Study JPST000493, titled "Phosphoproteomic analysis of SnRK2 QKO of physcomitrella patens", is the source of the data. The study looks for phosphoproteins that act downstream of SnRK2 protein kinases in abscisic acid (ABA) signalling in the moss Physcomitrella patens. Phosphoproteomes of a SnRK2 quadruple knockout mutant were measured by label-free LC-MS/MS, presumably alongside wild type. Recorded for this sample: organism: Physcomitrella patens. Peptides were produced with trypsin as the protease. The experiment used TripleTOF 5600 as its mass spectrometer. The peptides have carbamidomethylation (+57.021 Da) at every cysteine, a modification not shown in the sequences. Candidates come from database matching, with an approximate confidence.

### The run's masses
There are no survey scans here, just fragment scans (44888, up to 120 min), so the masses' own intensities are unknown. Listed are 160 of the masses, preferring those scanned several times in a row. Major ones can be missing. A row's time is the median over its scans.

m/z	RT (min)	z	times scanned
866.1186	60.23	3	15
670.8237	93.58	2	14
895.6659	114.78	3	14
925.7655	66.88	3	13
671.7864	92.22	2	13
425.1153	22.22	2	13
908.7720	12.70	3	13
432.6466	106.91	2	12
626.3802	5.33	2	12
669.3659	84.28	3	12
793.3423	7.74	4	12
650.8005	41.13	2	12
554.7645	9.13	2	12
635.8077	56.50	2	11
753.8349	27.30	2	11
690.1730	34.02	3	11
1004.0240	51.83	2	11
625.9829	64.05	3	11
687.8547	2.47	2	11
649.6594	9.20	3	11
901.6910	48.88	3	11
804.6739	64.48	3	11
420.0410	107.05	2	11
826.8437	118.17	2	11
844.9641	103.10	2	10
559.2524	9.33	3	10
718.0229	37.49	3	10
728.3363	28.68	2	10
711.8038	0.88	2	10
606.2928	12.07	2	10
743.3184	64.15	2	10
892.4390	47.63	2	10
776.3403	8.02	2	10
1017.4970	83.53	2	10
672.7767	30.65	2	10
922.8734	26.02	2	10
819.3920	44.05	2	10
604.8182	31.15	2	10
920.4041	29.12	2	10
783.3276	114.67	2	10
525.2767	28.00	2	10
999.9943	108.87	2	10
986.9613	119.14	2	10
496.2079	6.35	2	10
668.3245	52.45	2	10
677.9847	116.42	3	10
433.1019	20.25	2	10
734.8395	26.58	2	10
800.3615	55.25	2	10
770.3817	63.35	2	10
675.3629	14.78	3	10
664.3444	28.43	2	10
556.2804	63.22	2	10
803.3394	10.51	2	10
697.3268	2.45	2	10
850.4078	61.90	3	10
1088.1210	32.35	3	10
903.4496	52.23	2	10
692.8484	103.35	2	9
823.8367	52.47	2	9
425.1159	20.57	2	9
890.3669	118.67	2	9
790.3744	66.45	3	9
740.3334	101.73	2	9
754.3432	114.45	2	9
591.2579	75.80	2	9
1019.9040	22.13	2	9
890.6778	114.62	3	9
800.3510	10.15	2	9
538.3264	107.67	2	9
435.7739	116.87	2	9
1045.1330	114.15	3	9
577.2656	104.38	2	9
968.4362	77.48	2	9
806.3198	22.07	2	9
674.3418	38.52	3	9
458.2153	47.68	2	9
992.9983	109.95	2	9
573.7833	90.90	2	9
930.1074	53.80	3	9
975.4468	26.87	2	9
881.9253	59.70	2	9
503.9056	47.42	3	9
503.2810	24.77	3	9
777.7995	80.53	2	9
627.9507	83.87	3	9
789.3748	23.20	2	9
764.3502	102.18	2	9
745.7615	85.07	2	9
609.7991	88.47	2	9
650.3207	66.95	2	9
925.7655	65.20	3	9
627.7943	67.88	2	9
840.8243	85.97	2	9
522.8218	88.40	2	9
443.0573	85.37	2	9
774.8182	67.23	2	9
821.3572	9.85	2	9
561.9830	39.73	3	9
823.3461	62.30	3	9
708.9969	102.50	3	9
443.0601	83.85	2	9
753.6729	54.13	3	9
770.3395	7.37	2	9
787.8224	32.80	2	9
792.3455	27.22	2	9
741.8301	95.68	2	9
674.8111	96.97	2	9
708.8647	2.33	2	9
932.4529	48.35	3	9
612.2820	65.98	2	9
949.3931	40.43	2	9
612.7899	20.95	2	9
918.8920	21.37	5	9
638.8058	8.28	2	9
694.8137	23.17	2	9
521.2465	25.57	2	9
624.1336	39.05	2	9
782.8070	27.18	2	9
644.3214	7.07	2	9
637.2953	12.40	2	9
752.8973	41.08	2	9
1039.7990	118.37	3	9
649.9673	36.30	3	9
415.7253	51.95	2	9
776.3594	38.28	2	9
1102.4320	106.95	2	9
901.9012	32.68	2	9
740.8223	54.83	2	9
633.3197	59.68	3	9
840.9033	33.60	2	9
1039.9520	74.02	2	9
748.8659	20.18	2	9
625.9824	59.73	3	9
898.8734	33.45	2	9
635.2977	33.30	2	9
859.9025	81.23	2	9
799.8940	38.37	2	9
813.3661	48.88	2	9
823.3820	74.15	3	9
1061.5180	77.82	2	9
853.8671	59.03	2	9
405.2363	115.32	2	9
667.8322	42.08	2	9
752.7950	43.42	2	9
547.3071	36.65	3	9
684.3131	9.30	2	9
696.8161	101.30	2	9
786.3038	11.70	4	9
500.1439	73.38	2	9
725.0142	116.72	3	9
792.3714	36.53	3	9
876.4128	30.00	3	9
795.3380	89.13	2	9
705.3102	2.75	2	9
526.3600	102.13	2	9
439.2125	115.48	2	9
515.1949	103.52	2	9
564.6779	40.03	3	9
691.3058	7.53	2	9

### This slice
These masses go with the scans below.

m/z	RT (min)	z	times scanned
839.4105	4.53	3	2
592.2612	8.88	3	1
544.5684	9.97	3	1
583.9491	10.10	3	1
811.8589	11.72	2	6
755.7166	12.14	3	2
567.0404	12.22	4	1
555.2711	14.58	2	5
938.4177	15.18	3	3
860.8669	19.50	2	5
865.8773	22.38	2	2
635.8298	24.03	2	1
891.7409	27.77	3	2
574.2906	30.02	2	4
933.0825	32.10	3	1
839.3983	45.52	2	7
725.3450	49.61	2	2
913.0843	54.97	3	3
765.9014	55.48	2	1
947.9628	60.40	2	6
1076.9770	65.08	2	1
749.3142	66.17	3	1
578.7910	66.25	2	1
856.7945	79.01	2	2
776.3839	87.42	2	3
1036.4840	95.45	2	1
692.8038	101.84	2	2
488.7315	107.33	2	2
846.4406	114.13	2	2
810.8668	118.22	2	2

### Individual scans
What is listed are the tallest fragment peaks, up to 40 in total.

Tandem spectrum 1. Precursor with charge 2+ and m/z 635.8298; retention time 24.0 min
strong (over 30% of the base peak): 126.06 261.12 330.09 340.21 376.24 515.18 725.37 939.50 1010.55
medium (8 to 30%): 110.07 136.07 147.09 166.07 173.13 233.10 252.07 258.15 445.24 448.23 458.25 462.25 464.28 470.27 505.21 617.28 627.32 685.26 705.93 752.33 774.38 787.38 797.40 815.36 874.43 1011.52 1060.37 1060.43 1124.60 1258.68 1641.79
Matches:
1. NIVHFNTLANQ	95%
Ions assigned:
ion	m/z
immonium H	110.07
y2	261.12
y4	445.24
prec-NH3++	627.32
b6	725.37
b8	939.50
b9	1010.55
b10	1124.60

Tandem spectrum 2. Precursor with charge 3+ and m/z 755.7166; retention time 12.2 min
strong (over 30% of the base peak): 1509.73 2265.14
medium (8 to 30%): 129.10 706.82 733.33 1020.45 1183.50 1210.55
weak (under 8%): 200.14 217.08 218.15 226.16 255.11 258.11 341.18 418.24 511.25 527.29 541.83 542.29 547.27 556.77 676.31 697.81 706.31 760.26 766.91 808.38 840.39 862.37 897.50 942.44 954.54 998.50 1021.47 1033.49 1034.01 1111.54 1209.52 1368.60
Matches:
1. AKANSLAQLGKYSAEGEAEEAK	90%
Ions assigned:
ion	m/z
b2	200.14
y2	218.15
internal-AEG	258.11
y5	547.27
y6	676.31
y7	733.33
b15++	766.91
y8	862.37
b9	897.50
b10	954.54
y10	1020.45
y20++	1033.49
y11	1183.50
y13	1368.60

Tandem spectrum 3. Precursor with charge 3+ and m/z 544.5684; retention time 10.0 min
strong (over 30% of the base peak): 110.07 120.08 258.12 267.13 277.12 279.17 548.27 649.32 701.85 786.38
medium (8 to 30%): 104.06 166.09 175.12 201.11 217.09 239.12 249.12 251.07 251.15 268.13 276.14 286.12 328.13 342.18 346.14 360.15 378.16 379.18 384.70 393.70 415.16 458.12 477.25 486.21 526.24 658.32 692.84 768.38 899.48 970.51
Matches:
1. MSS[+79.9663]FEALHTATNSR	90%
2. MS[+79.9663]SFEALHTATNSR	5%
These differ only in where the modification sits.
Ions assigned (best match):
ion	m/z
immonium M	104.06
immonium H	110.07
immonium F	120.08
y1	175.12
internal-FE-CO	249.12
internal-LH	251.15
internal-FE	277.12
y7-H2O++	384.70
y7++	393.70
y4	477.25
y5	548.27
y6	649.32
y12-H3PO4++	658.32
y13-H3PO4++	701.85
y7-H2O	768.38
y7	786.38
y8	899.48
y9	970.51

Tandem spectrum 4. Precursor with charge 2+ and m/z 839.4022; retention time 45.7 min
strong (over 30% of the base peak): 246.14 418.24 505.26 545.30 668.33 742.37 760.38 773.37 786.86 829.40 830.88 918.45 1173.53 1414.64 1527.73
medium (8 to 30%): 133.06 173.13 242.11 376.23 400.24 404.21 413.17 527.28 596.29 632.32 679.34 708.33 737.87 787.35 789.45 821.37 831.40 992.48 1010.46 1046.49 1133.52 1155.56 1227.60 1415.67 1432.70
Matches:
1. TVSSGISGASYYTGTLN	99%
Ions assigned:
ion	m/z
y1	133.06
a2	173.13
y2	246.14
y4	404.21
y5	505.26
b6-H2O	527.28
b6	545.30
b7	632.32
y6	668.33
b9-H2O	742.37
b9	760.38
b10-H2O	829.40
prec-NH3++	830.88
y7	831.40
b11-H2O	992.48
b11	1010.46
y10	1046.49
y11	1133.52
b12	1173.53
b15-H2O	1414.64
b16-H2O	1527.73

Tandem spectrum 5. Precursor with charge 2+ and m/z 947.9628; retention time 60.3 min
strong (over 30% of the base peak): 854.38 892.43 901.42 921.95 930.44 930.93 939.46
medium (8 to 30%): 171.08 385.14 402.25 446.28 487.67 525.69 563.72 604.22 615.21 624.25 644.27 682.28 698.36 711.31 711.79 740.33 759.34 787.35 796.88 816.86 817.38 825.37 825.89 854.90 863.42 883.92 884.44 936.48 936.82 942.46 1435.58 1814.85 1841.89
Matches: unassigned

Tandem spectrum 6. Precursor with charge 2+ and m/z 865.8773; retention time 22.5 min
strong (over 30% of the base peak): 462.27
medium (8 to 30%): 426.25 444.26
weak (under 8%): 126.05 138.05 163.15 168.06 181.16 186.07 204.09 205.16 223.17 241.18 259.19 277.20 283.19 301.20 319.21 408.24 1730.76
Matches:
1. EQFES[+79.9663]PVAAEESTVK	35%
2. EQFESPVAAEES[+79.9663]TVK	15%
3. EQFESPVAAEEST[+79.9663]VK	10%
These differ only in where the modification sits.
Ions assigned (best match):
ion	m/z
prec	1730.76

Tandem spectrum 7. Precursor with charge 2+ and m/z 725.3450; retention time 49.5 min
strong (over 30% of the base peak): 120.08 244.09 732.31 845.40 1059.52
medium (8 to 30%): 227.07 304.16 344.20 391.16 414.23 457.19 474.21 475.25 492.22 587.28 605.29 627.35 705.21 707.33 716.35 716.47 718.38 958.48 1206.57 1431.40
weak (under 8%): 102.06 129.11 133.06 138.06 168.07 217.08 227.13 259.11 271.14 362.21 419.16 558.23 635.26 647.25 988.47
Matches:
1. DQFTILPDTDER	99%
Ions assigned:
ion	m/z
immonium F	120.08
internal-DT	217.08
b2-NH3	227.07
b2	244.09
y2	304.16
b3	391.16
b4	492.22
b5-H2O	587.28
b5	605.29
y5	635.26
prec-H2O++	716.35
b6	718.38
y6	732.31
y7	845.40
y8	958.48
y9	1059.52

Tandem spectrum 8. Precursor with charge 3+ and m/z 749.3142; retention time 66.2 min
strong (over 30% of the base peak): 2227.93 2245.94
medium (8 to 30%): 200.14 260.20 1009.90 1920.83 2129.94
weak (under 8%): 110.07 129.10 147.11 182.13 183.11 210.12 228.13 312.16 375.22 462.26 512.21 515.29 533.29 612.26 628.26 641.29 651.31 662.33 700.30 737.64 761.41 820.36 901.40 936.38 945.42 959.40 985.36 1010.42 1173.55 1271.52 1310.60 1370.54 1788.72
Matches:
1. QVTEGDHAHGGNS[+79.9663]DVEASDLK	99%
Ions assigned:
ion	m/z
immonium H	110.07
y1-H2O	129.10
y1	147.11
a2	200.14
b2-H2O	210.12
b2	228.13
y2	260.20
b3-NH3	312.16
y3	375.22
y4	462.26
y5-H2O	515.29
y5	533.29
b6-H2O	612.26
y6	662.33
y7	761.41
b8-H2O	820.36
b18++	936.38
y18++	959.40
b19-NH3++	985.36
y19++	1009.90
y12-H3PO4	1173.55
y12	1271.52
y13-H3PO4	1310.60
y17	1788.72
y19-H3PO4	1920.83
prec	2245.94

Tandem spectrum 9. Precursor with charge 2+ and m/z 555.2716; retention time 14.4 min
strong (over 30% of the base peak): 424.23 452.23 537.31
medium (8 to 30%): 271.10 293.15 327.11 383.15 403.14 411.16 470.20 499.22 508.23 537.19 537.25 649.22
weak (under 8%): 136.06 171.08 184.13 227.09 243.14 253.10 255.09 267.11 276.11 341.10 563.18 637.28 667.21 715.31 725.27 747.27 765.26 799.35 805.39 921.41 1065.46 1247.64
Matches: unidentified

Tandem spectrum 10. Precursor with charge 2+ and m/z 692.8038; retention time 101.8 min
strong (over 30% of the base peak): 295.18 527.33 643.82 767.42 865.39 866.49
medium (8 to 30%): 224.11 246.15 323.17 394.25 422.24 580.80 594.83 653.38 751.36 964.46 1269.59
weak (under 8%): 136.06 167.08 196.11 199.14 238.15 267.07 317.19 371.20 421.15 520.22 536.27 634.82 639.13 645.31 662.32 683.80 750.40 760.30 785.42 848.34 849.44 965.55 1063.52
Matches:
1. GS[+79.9663]PVVNGS[+79.9663]PIAAR	99%
Ions assigned:
ion	m/z
b3-H3PO4	224.11
y2	246.15
b4-H3PO4	323.17
b4	421.15
b5-H3PO4	422.24
b5	520.22
y5	527.33
b6-H3PO4	536.27
y11++	580.80
prec-H3PO4++	643.82
y7-H3PO4	653.38
prec-H2O++	683.80
y7	751.36
b8-H3PO4	760.30
y8-H3PO4	767.42
y8	865.39
y9-H3PO4	866.49
y9	964.46
y10-H3PO4	965.55
y10	1063.52

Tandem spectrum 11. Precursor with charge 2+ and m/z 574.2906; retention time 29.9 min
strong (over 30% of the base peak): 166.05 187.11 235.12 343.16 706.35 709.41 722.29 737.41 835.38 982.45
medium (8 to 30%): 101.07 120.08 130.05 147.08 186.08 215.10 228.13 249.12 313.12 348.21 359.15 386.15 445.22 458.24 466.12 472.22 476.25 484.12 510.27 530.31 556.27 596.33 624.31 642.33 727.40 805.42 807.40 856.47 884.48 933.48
Matches:
1. DVQVPHLPDQ	90%
Ions assigned:
ion	m/z
y1-NH3	130.05
a2	187.11
b2	215.10
b3	343.16
y3	359.15
y8-H2O++	458.24
y6	706.35
y7	805.42
y8	933.48

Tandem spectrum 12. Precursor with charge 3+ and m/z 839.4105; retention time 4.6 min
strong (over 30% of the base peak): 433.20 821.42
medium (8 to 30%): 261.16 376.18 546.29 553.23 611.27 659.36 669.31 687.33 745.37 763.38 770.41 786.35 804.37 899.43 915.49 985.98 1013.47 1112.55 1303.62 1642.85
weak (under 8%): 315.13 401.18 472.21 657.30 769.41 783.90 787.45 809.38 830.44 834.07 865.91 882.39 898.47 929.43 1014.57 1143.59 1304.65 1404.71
Matches:
1. GQNTAGQEINVTCEVQQLLGN[+0.9840]NK	80%
2. GQNTAGQEINVTCEVQQLLGNN[+0.9840]K	10%
These differ only in where the modification sits.
Ions assigned (best match):
ion	m/z
y2	261.16
internal-GQE	315.13
y3	376.18
b4	401.18
y4	433.20
y5	546.29
b7	657.30
y6	659.36
y7-NH3	770.41
b8	786.35
y14++	809.38
b9-NH3	882.39
y8-NH3	898.47
b9	899.43
y8	915.49
y17-NH3++	985.98
b10	1013.47
y9	1014.57
b11	1112.55
y10	1143.59
y11	1303.62

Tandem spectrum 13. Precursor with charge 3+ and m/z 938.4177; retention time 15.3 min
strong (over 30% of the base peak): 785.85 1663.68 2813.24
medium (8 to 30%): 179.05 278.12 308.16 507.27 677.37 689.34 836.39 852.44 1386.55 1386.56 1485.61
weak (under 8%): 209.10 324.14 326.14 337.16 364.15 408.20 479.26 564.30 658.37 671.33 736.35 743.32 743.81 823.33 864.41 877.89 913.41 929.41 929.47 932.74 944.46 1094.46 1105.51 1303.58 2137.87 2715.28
Matches:
1. AHGAAVGLPTEEDM[+15.9949]GNS[+79.9663]EVGHNALGAGR	65%
2. AHGAAVGLPT[+79.9663]EEDM[+15.9949]GNSEVGHNALGAGR	25%
These differ only in where the modification sits.
Ions assigned (best match):
ion	m/z
b2	209.10
b4	337.16
b5	408.20
b6	507.27
b8	677.37
y9	852.44
prec-NH3+++	932.74
b21-H2O	2137.87
prec	2813.24

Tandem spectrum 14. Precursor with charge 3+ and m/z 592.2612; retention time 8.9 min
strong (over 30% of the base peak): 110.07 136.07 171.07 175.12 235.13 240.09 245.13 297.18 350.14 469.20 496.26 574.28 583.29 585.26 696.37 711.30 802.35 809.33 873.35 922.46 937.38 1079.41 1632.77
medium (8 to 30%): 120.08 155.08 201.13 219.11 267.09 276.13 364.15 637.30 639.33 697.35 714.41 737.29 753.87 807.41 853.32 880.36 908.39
Matches:
1. TS[+79.9663]PSREDPELSSFSR	80%
2. T[+79.9663]SPSREDPELSSFSR	5%
These differ only in where the modification sits.
Ions assigned (best match):
ion	m/z
immonium F	120.08
y2-NH3	245.13
y4	496.26
y5	583.29
y6	696.37
y13++	753.87
y7-H2O	807.41
b7	853.32
y8	922.46
b9	1079.41

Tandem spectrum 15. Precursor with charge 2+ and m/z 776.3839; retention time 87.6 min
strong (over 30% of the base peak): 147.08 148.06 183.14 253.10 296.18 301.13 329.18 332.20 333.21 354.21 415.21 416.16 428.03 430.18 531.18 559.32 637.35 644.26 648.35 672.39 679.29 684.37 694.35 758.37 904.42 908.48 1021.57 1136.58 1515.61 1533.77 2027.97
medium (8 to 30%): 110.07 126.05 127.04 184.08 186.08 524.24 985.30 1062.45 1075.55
Matches:
1. DYHDIFLPYVNR	75%
Ions assigned:
ion	m/z
immonium H	110.07
b3	416.16
b4	531.18
y10++	637.35
b5	644.26
y5	648.35
b7	904.42
y7	908.48
y8	1021.57

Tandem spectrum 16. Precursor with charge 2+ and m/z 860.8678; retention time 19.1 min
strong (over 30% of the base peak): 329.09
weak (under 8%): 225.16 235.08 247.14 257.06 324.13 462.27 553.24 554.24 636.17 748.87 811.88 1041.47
Matches:
1. GLGS[+79.9663]PTSGYGMNDASVK	40%
2. GLGSPTS[+79.9663]GYGMNDASVK	10%
These differ only in where the modification sits.
Ions assigned (best match):
ion	m/z
prec-H3PO4++	811.88
y10	1041.47

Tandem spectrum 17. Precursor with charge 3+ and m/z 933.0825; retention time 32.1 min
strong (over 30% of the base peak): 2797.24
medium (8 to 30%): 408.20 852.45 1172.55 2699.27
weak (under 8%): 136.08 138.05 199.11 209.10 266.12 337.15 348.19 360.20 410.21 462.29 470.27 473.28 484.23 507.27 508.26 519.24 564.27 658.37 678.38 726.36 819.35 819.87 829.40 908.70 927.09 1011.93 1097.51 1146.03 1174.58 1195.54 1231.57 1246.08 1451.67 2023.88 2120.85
Matches:
1. AHGAAVGLPTEEDMGNS[+79.9663]EVGHNALGAGR	90%
Ions assigned:
ion	m/z
b2	209.10
b3	266.12
y4	360.20
b5	408.20
y5	473.28
b6	507.27
y7	658.37
y15-H3PO4++	726.36
y9	852.45
prec-H2O+++	927.09
y20-H3PO4++	1011.93
y23++	1195.54
y26-H3PO4++	1246.08
y15-H3PO4	1451.67
y20	2120.85
prec	2797.24

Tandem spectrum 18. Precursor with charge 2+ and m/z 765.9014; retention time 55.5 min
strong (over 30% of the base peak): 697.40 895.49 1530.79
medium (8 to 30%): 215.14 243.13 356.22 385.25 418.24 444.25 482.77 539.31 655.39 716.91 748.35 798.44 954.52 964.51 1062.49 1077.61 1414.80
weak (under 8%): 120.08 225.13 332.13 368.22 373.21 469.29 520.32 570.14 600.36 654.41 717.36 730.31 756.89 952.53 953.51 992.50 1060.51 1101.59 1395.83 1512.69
Matches:
1. ELLLS[+79.9663]PTPSQPIR	99%
Ions assigned:
ion	m/z
a2	215.14
b2	243.13
b3	356.22
y3	385.25
y9-H3PO4++	482.77
y10-H3PO4++	539.31
y5	600.36
y6	697.40
prec-H3PO4++	716.91
prec-H2O++	756.89
y7	798.44
y8	895.49
y9-H3PO4	964.51
y9	1062.49
y10-H3PO4	1077.61
prec	1530.79

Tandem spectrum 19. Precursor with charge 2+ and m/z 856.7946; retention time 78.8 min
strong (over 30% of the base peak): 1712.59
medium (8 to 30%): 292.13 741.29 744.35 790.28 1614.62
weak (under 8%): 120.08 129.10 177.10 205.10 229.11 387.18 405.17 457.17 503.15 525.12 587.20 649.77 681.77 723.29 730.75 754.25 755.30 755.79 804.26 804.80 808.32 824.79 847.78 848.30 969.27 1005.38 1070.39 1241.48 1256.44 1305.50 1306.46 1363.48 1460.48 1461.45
Matches:
1. VEEKEES[+79.9663]DDDM[+15.9949]GFS	55%
Ions assigned:
ion	m/z
immonium F	120.08
y3-H2O	292.13
y4	457.17
b12-H3PO4++	681.77
b12++	730.75
b6	744.35
b13-H3PO4++	755.30
b13++	804.26
prec-H2O++	847.78
prec-NH3++	848.30
y8	969.27
b10	1256.44
b11-H3PO4	1305.50
b12	1460.48
prec	1712.59

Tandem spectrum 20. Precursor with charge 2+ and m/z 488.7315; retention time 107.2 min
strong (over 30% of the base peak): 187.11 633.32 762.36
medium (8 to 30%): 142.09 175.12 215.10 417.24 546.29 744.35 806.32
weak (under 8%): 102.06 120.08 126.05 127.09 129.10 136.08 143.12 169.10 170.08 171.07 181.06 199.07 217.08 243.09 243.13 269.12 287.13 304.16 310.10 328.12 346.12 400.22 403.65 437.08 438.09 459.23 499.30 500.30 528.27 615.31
Matches:
1. DVESELER	99%
Ions assigned:
ion	m/z
y1	175.12
a2	187.11
internal-ES-H2O	199.07
b2	215.10
internal-ES	217.08
internal-EL	243.13
y2-NH3	287.13
y2	304.16
internal-ESE	346.12
y3-NH3	400.22
y3	417.24
y4-H2O	528.27
y4	546.29
y5-H2O	615.31
y5	633.32
y6-H2O	744.35
y6	762.36

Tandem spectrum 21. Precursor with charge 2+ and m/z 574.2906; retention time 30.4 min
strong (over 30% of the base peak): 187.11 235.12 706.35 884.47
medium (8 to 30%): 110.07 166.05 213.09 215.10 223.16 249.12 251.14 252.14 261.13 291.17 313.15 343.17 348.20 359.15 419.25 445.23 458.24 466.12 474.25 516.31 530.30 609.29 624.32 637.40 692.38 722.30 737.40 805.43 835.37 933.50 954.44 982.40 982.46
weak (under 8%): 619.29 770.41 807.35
The same precursor as scan 11 and at about the same time. Shared peaks include scan 11's b2, y3, y6, y7 and y8.
Matches:
1. DVQVPHLPDQ	90%
Ions assigned:
ion	m/z
immonium H	110.07
a2	187.11
b2	215.10
internal-PHL	348.20
y3	359.15
y8-H2O++	458.24
y6	706.35
y7	805.43
y8	933.50

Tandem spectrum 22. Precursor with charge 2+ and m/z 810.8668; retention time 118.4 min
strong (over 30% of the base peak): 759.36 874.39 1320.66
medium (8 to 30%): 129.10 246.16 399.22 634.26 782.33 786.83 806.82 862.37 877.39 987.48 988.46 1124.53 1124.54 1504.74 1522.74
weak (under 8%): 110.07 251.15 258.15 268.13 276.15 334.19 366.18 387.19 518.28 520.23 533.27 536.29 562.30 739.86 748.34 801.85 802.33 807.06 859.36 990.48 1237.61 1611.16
Matches:
1. T[+79.9663]TTIHIDPETGEAR	60%
2. TT[+79.9663]TIHIDPETGEAR	20%
3. TTT[+79.9663]IHIDPETGEAR	20%
These differ only in where the modification sits.
Ions assigned (best match):
ion	m/z
immonium H	110.07
y2	246.16
internal-HID	366.18
b4-H3PO4	399.22
y5	533.27
b5-H3PO4	536.29
b5	634.26
y7	759.36
prec-H2O++	801.85
b7	862.37
y8	874.39
y9	987.48
b9-H3PO4	990.48
y10	1124.54
y11	1237.61
y12-H2O	1320.66

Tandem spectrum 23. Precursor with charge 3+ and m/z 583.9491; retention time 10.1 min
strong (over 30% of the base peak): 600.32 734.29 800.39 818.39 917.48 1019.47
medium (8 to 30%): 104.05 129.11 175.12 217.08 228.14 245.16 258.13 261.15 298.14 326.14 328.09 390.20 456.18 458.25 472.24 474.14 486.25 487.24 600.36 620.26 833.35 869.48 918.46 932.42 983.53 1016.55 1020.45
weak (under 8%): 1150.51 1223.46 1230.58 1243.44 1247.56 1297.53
Matches:
1. KTGAEIMSVVNDDENK	90%
Ions assigned:
ion	m/z
immonium M	104.05
y3	390.20
y5	620.26
y6	734.29
b8-H2O	800.39
b8	818.39
b9	917.48
y8	932.42
b10	1016.55
y9	1019.47
y10	1150.51

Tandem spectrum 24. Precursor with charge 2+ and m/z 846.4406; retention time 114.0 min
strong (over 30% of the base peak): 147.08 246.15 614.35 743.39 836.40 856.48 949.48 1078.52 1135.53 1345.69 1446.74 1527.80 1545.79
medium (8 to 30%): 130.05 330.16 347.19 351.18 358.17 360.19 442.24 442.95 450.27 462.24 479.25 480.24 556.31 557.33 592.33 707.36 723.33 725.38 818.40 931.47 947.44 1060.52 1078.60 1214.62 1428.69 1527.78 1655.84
Matches: no reliable match

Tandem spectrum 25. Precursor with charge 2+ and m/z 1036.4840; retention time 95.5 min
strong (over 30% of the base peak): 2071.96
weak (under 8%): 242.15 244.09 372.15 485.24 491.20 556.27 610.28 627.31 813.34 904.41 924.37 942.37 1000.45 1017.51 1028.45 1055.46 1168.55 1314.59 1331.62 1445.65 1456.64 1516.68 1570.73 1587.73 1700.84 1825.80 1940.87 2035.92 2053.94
Matches:
1. NEQLAANYLLEHANDEDL	99%
Ions assigned:
ion	m/z
b2	244.09
b3	372.15
b4	485.24
y4	491.20
b5	556.27
b6-NH3	610.28
b6	627.31
y7	813.34
b8	904.41
y8-H2O	924.37
y8	942.37
b9	1017.51
y9	1055.46
y10	1168.55
y11-NH3	1314.59
y11	1331.62
y12	1445.65
y13	1516.68
y14	1587.73
y15	1700.84
b16	1825.80
b17	1940.87
prec	2071.96

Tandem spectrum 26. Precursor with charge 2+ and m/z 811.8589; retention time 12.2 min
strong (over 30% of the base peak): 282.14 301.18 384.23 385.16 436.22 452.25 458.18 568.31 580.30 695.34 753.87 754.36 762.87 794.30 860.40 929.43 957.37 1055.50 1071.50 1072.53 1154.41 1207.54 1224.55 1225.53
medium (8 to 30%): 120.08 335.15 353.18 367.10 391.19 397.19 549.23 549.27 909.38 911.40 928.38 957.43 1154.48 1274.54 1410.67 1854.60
Matches:
1. PPSAVQDDFPST[+79.9663]PGK	65%
2. PPSAVQDDFPS[+79.9663]TPGK	25%
These differ only in where the modification sits.
Ions assigned (best match):
ion	m/z
immonium F	120.08
y3	301.18
b4	353.18
y4-H3PO4	384.23
b5	452.25
y6-H3PO4	568.31
b7	695.34
prec-H3PO4++	762.87
y8	928.38
a9	929.43
b9	957.43
b12-H3PO4	1224.55

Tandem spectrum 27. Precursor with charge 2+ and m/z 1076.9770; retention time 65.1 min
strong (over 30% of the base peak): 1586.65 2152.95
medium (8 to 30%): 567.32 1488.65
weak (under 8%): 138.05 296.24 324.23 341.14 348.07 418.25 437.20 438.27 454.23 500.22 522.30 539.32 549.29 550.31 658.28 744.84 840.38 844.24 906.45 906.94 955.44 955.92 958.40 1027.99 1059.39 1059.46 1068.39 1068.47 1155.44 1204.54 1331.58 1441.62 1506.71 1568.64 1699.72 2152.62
Matches:
1. NEPLIPASDEENWSGSLS[+79.9663]K	45%
2. NEPLIPASDEENWSGS[+79.9663]LSK	25%
3. NEPLIPASDEENWS[+79.9663]GSLSK	20%
These differ only in where the modification sits.
Ions assigned (best match):
ion	m/z
b4-NH3	437.20
b4	454.23
a5	539.32
b5	567.32
y6	658.28
y14-H3PO4++	744.84
y17-H3PO4++	906.45
y17++	955.44
y8	958.40
prec-H3PO4++	1027.99
prec-NH3++	1068.47
y14-H3PO4	1488.65
y14-H2O	1568.64
y14	1586.65
y15	1699.72
prec	2152.95

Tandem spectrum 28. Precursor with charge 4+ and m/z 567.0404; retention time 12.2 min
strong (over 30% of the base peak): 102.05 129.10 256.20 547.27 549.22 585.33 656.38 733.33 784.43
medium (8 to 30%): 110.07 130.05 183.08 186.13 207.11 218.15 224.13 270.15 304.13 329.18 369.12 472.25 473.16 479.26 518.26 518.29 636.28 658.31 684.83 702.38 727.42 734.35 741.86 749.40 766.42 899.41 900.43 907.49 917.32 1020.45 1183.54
The same neutral mass as scan 2, at another charge and at about the same time. The peaks in common include that scan's y2, y5, y7 and y10.
Matches:
1. AKANSLAQLGKYSAEGEAEEAK	90%
Ions assigned:
ion	m/z
immonium E	102.05
y1-H2O	129.10
y2	218.15
y3-H2O	329.18
b5	472.25
y5	547.27
b6	585.33
b7	656.38
y6-H2O	658.31
y13++	684.83
b14++	702.38
y7	733.33
b8-H2O	766.42
b8	784.43
y10	1020.45

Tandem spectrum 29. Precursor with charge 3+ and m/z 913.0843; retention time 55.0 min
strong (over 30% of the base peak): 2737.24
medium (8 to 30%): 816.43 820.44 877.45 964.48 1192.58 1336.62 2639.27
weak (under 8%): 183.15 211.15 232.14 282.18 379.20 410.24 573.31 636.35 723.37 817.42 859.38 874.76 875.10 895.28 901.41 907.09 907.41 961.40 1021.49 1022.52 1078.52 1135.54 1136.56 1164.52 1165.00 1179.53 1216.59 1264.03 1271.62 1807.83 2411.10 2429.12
Matches:
1. PLAQYSRPS[+79.9663]SFSGSGGGGSGPSGSLFGR	40%
2. PLAQYSRPSS[+79.9663]FSGSGGGGSGPSGSLFGR	40%
3. PLAQYSRPSSFS[+79.9663]GSGGGGSGPSGSLFGR	15%
These differ only in where the modification sits.
Ions assigned (best match):
ion	m/z
a2	183.15
b2	211.15
y2	232.14
b3	282.18
b4	410.24
b5	573.31
y6	636.35
y7	723.37
b7	816.43
y8	820.44
y9	877.45
prec-H2O+++	907.09
prec-NH3+++	907.41
y21++	961.40
y10	964.48
y11	1021.49
y12	1078.52
y13	1135.54
y24++	1164.52
y25-H3PO4++	1179.53
y14	1192.58
b11-H3PO4	1216.59
y26++	1264.03
y27-H3PO4++	1271.62
y16	1336.62
y26-H3PO4	2429.12
prec	2737.24

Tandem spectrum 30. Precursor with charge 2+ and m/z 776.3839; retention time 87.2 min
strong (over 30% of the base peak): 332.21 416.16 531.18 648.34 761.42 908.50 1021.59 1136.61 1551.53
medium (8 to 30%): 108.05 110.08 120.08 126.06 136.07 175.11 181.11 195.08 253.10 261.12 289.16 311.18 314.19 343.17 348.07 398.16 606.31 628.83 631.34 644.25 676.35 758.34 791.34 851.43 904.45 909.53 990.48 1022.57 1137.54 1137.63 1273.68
Matches:
1. DYHDIFLPYVNR	99%
Ions assigned:
ion	m/z
immonium F	120.08
y2	289.16
b3	416.16
b4	531.18
y10-NH3++	628.83
y5	648.34
y6	761.42
b6	791.34
y7	908.50
y8	1021.59
y9	1136.61
y10	1273.68

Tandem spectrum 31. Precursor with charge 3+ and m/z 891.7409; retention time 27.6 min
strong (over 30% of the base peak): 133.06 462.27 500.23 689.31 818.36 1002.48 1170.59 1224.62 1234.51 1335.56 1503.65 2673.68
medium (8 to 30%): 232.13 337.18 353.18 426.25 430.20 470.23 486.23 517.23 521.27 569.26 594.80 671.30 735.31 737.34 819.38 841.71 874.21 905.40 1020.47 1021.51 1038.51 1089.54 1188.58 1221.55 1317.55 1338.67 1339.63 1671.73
Matches:
1. DSNLSTAESEAETPAPAPSPASETTVN	90%
Ions assigned:
ion	m/z
y1	133.06
y2	232.13
b4	430.20
b5	517.23
b7-H2O	671.30
b7	689.31
b8	818.36
b9	905.40
y10	1002.48
b12	1234.51
b13-H2O	1317.55
b13	1335.56
y14	1338.67
b15	1503.65
b17	1671.73

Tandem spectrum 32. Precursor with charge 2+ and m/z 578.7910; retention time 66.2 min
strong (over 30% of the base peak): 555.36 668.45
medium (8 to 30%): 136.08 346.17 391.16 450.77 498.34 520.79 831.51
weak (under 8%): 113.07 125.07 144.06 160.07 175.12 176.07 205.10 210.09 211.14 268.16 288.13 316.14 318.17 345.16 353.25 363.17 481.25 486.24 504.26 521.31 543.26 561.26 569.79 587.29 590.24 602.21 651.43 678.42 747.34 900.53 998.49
Matches:
1. GTS[+79.9663]YLGPLIR	95%
Ions assigned:
ion	m/z
immonium Y	136.08
y1	175.12
internal-PL	211.14
internal-LGP	268.16
b4-H3PO4	391.16
y8-H3PO4++	450.77
y4	498.34
y5	555.36
b6-H3PO4	561.26
prec-H2O++	569.79
b5	602.21
y6-NH3	651.43
y6	668.45
y7	831.51
y8-H3PO4	900.53
y8	998.49

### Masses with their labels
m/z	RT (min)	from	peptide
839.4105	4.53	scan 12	GQNTAGQEINVTCEVQQLLGN[+0.9840]NK (site uncertain)
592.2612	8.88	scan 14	TS[+79.9663]PSREDPELSSFSR (site uncertain)
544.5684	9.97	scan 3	MSS[+79.9663]FEALHTATNSR (site uncertain)
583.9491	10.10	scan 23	KTGAEIMSVVNDDENK
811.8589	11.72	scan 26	PPSAVQDDFPST[+79.9663]PGK (site uncertain)
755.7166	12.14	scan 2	AKANSLAQLGKYSAEGEAEEAK
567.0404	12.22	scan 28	AKANSLAQLGKYSAEGEAEEAK
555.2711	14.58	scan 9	unknown
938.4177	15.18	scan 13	AHGAAVGLPTEEDM[+15.9949]GNS[+79.9663]EVGHNALGAGR (site uncertain)
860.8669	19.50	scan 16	GLGS[+79.9663]PTSGYGMNDASVK (only a guess)
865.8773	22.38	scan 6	EQFES[+79.9663]PVAAEESTVK (only a guess)
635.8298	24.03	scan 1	NIVHFNTLANQ
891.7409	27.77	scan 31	DSNLSTAESEAETPAPAPSPASETTVN
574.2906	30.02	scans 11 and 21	DVQVPHLPDQ
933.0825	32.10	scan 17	AHGAAVGLPTEEDMGNS[+79.9663]EVGHNALGAGR
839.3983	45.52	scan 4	TVSSGISGASYYTGTLN
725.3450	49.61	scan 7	DQFTILPDTDER
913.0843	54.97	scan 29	PLAQYSRPS[+79.9663]SFSGSGGGGSGPSGSLFGR (site uncertain)
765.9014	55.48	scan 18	ELLLS[+79.9663]PTPSQPIR
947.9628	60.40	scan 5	unknown
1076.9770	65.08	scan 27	NEPLIPASDEENWSGSLS[+79.9663]K (site uncertain)
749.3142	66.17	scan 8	QVTEGDHAHGGNS[+79.9663]DVEASDLK
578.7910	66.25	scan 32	GTS[+79.9663]YLGPLIR
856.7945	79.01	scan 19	VEEKEES[+79.9663]DDDM[+15.9949]GFS (uncertain)
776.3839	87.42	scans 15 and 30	DYHDIFLPYVNR
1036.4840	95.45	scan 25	NEQLAANYLLEHANDEDL
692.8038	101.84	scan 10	GS[+79.9663]PVVNGS[+79.9663]PIAAR
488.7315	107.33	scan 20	DVESELER
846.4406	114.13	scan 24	unknown
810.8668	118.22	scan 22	T[+79.9663]TTIHIDPETGEAR (site uncertain)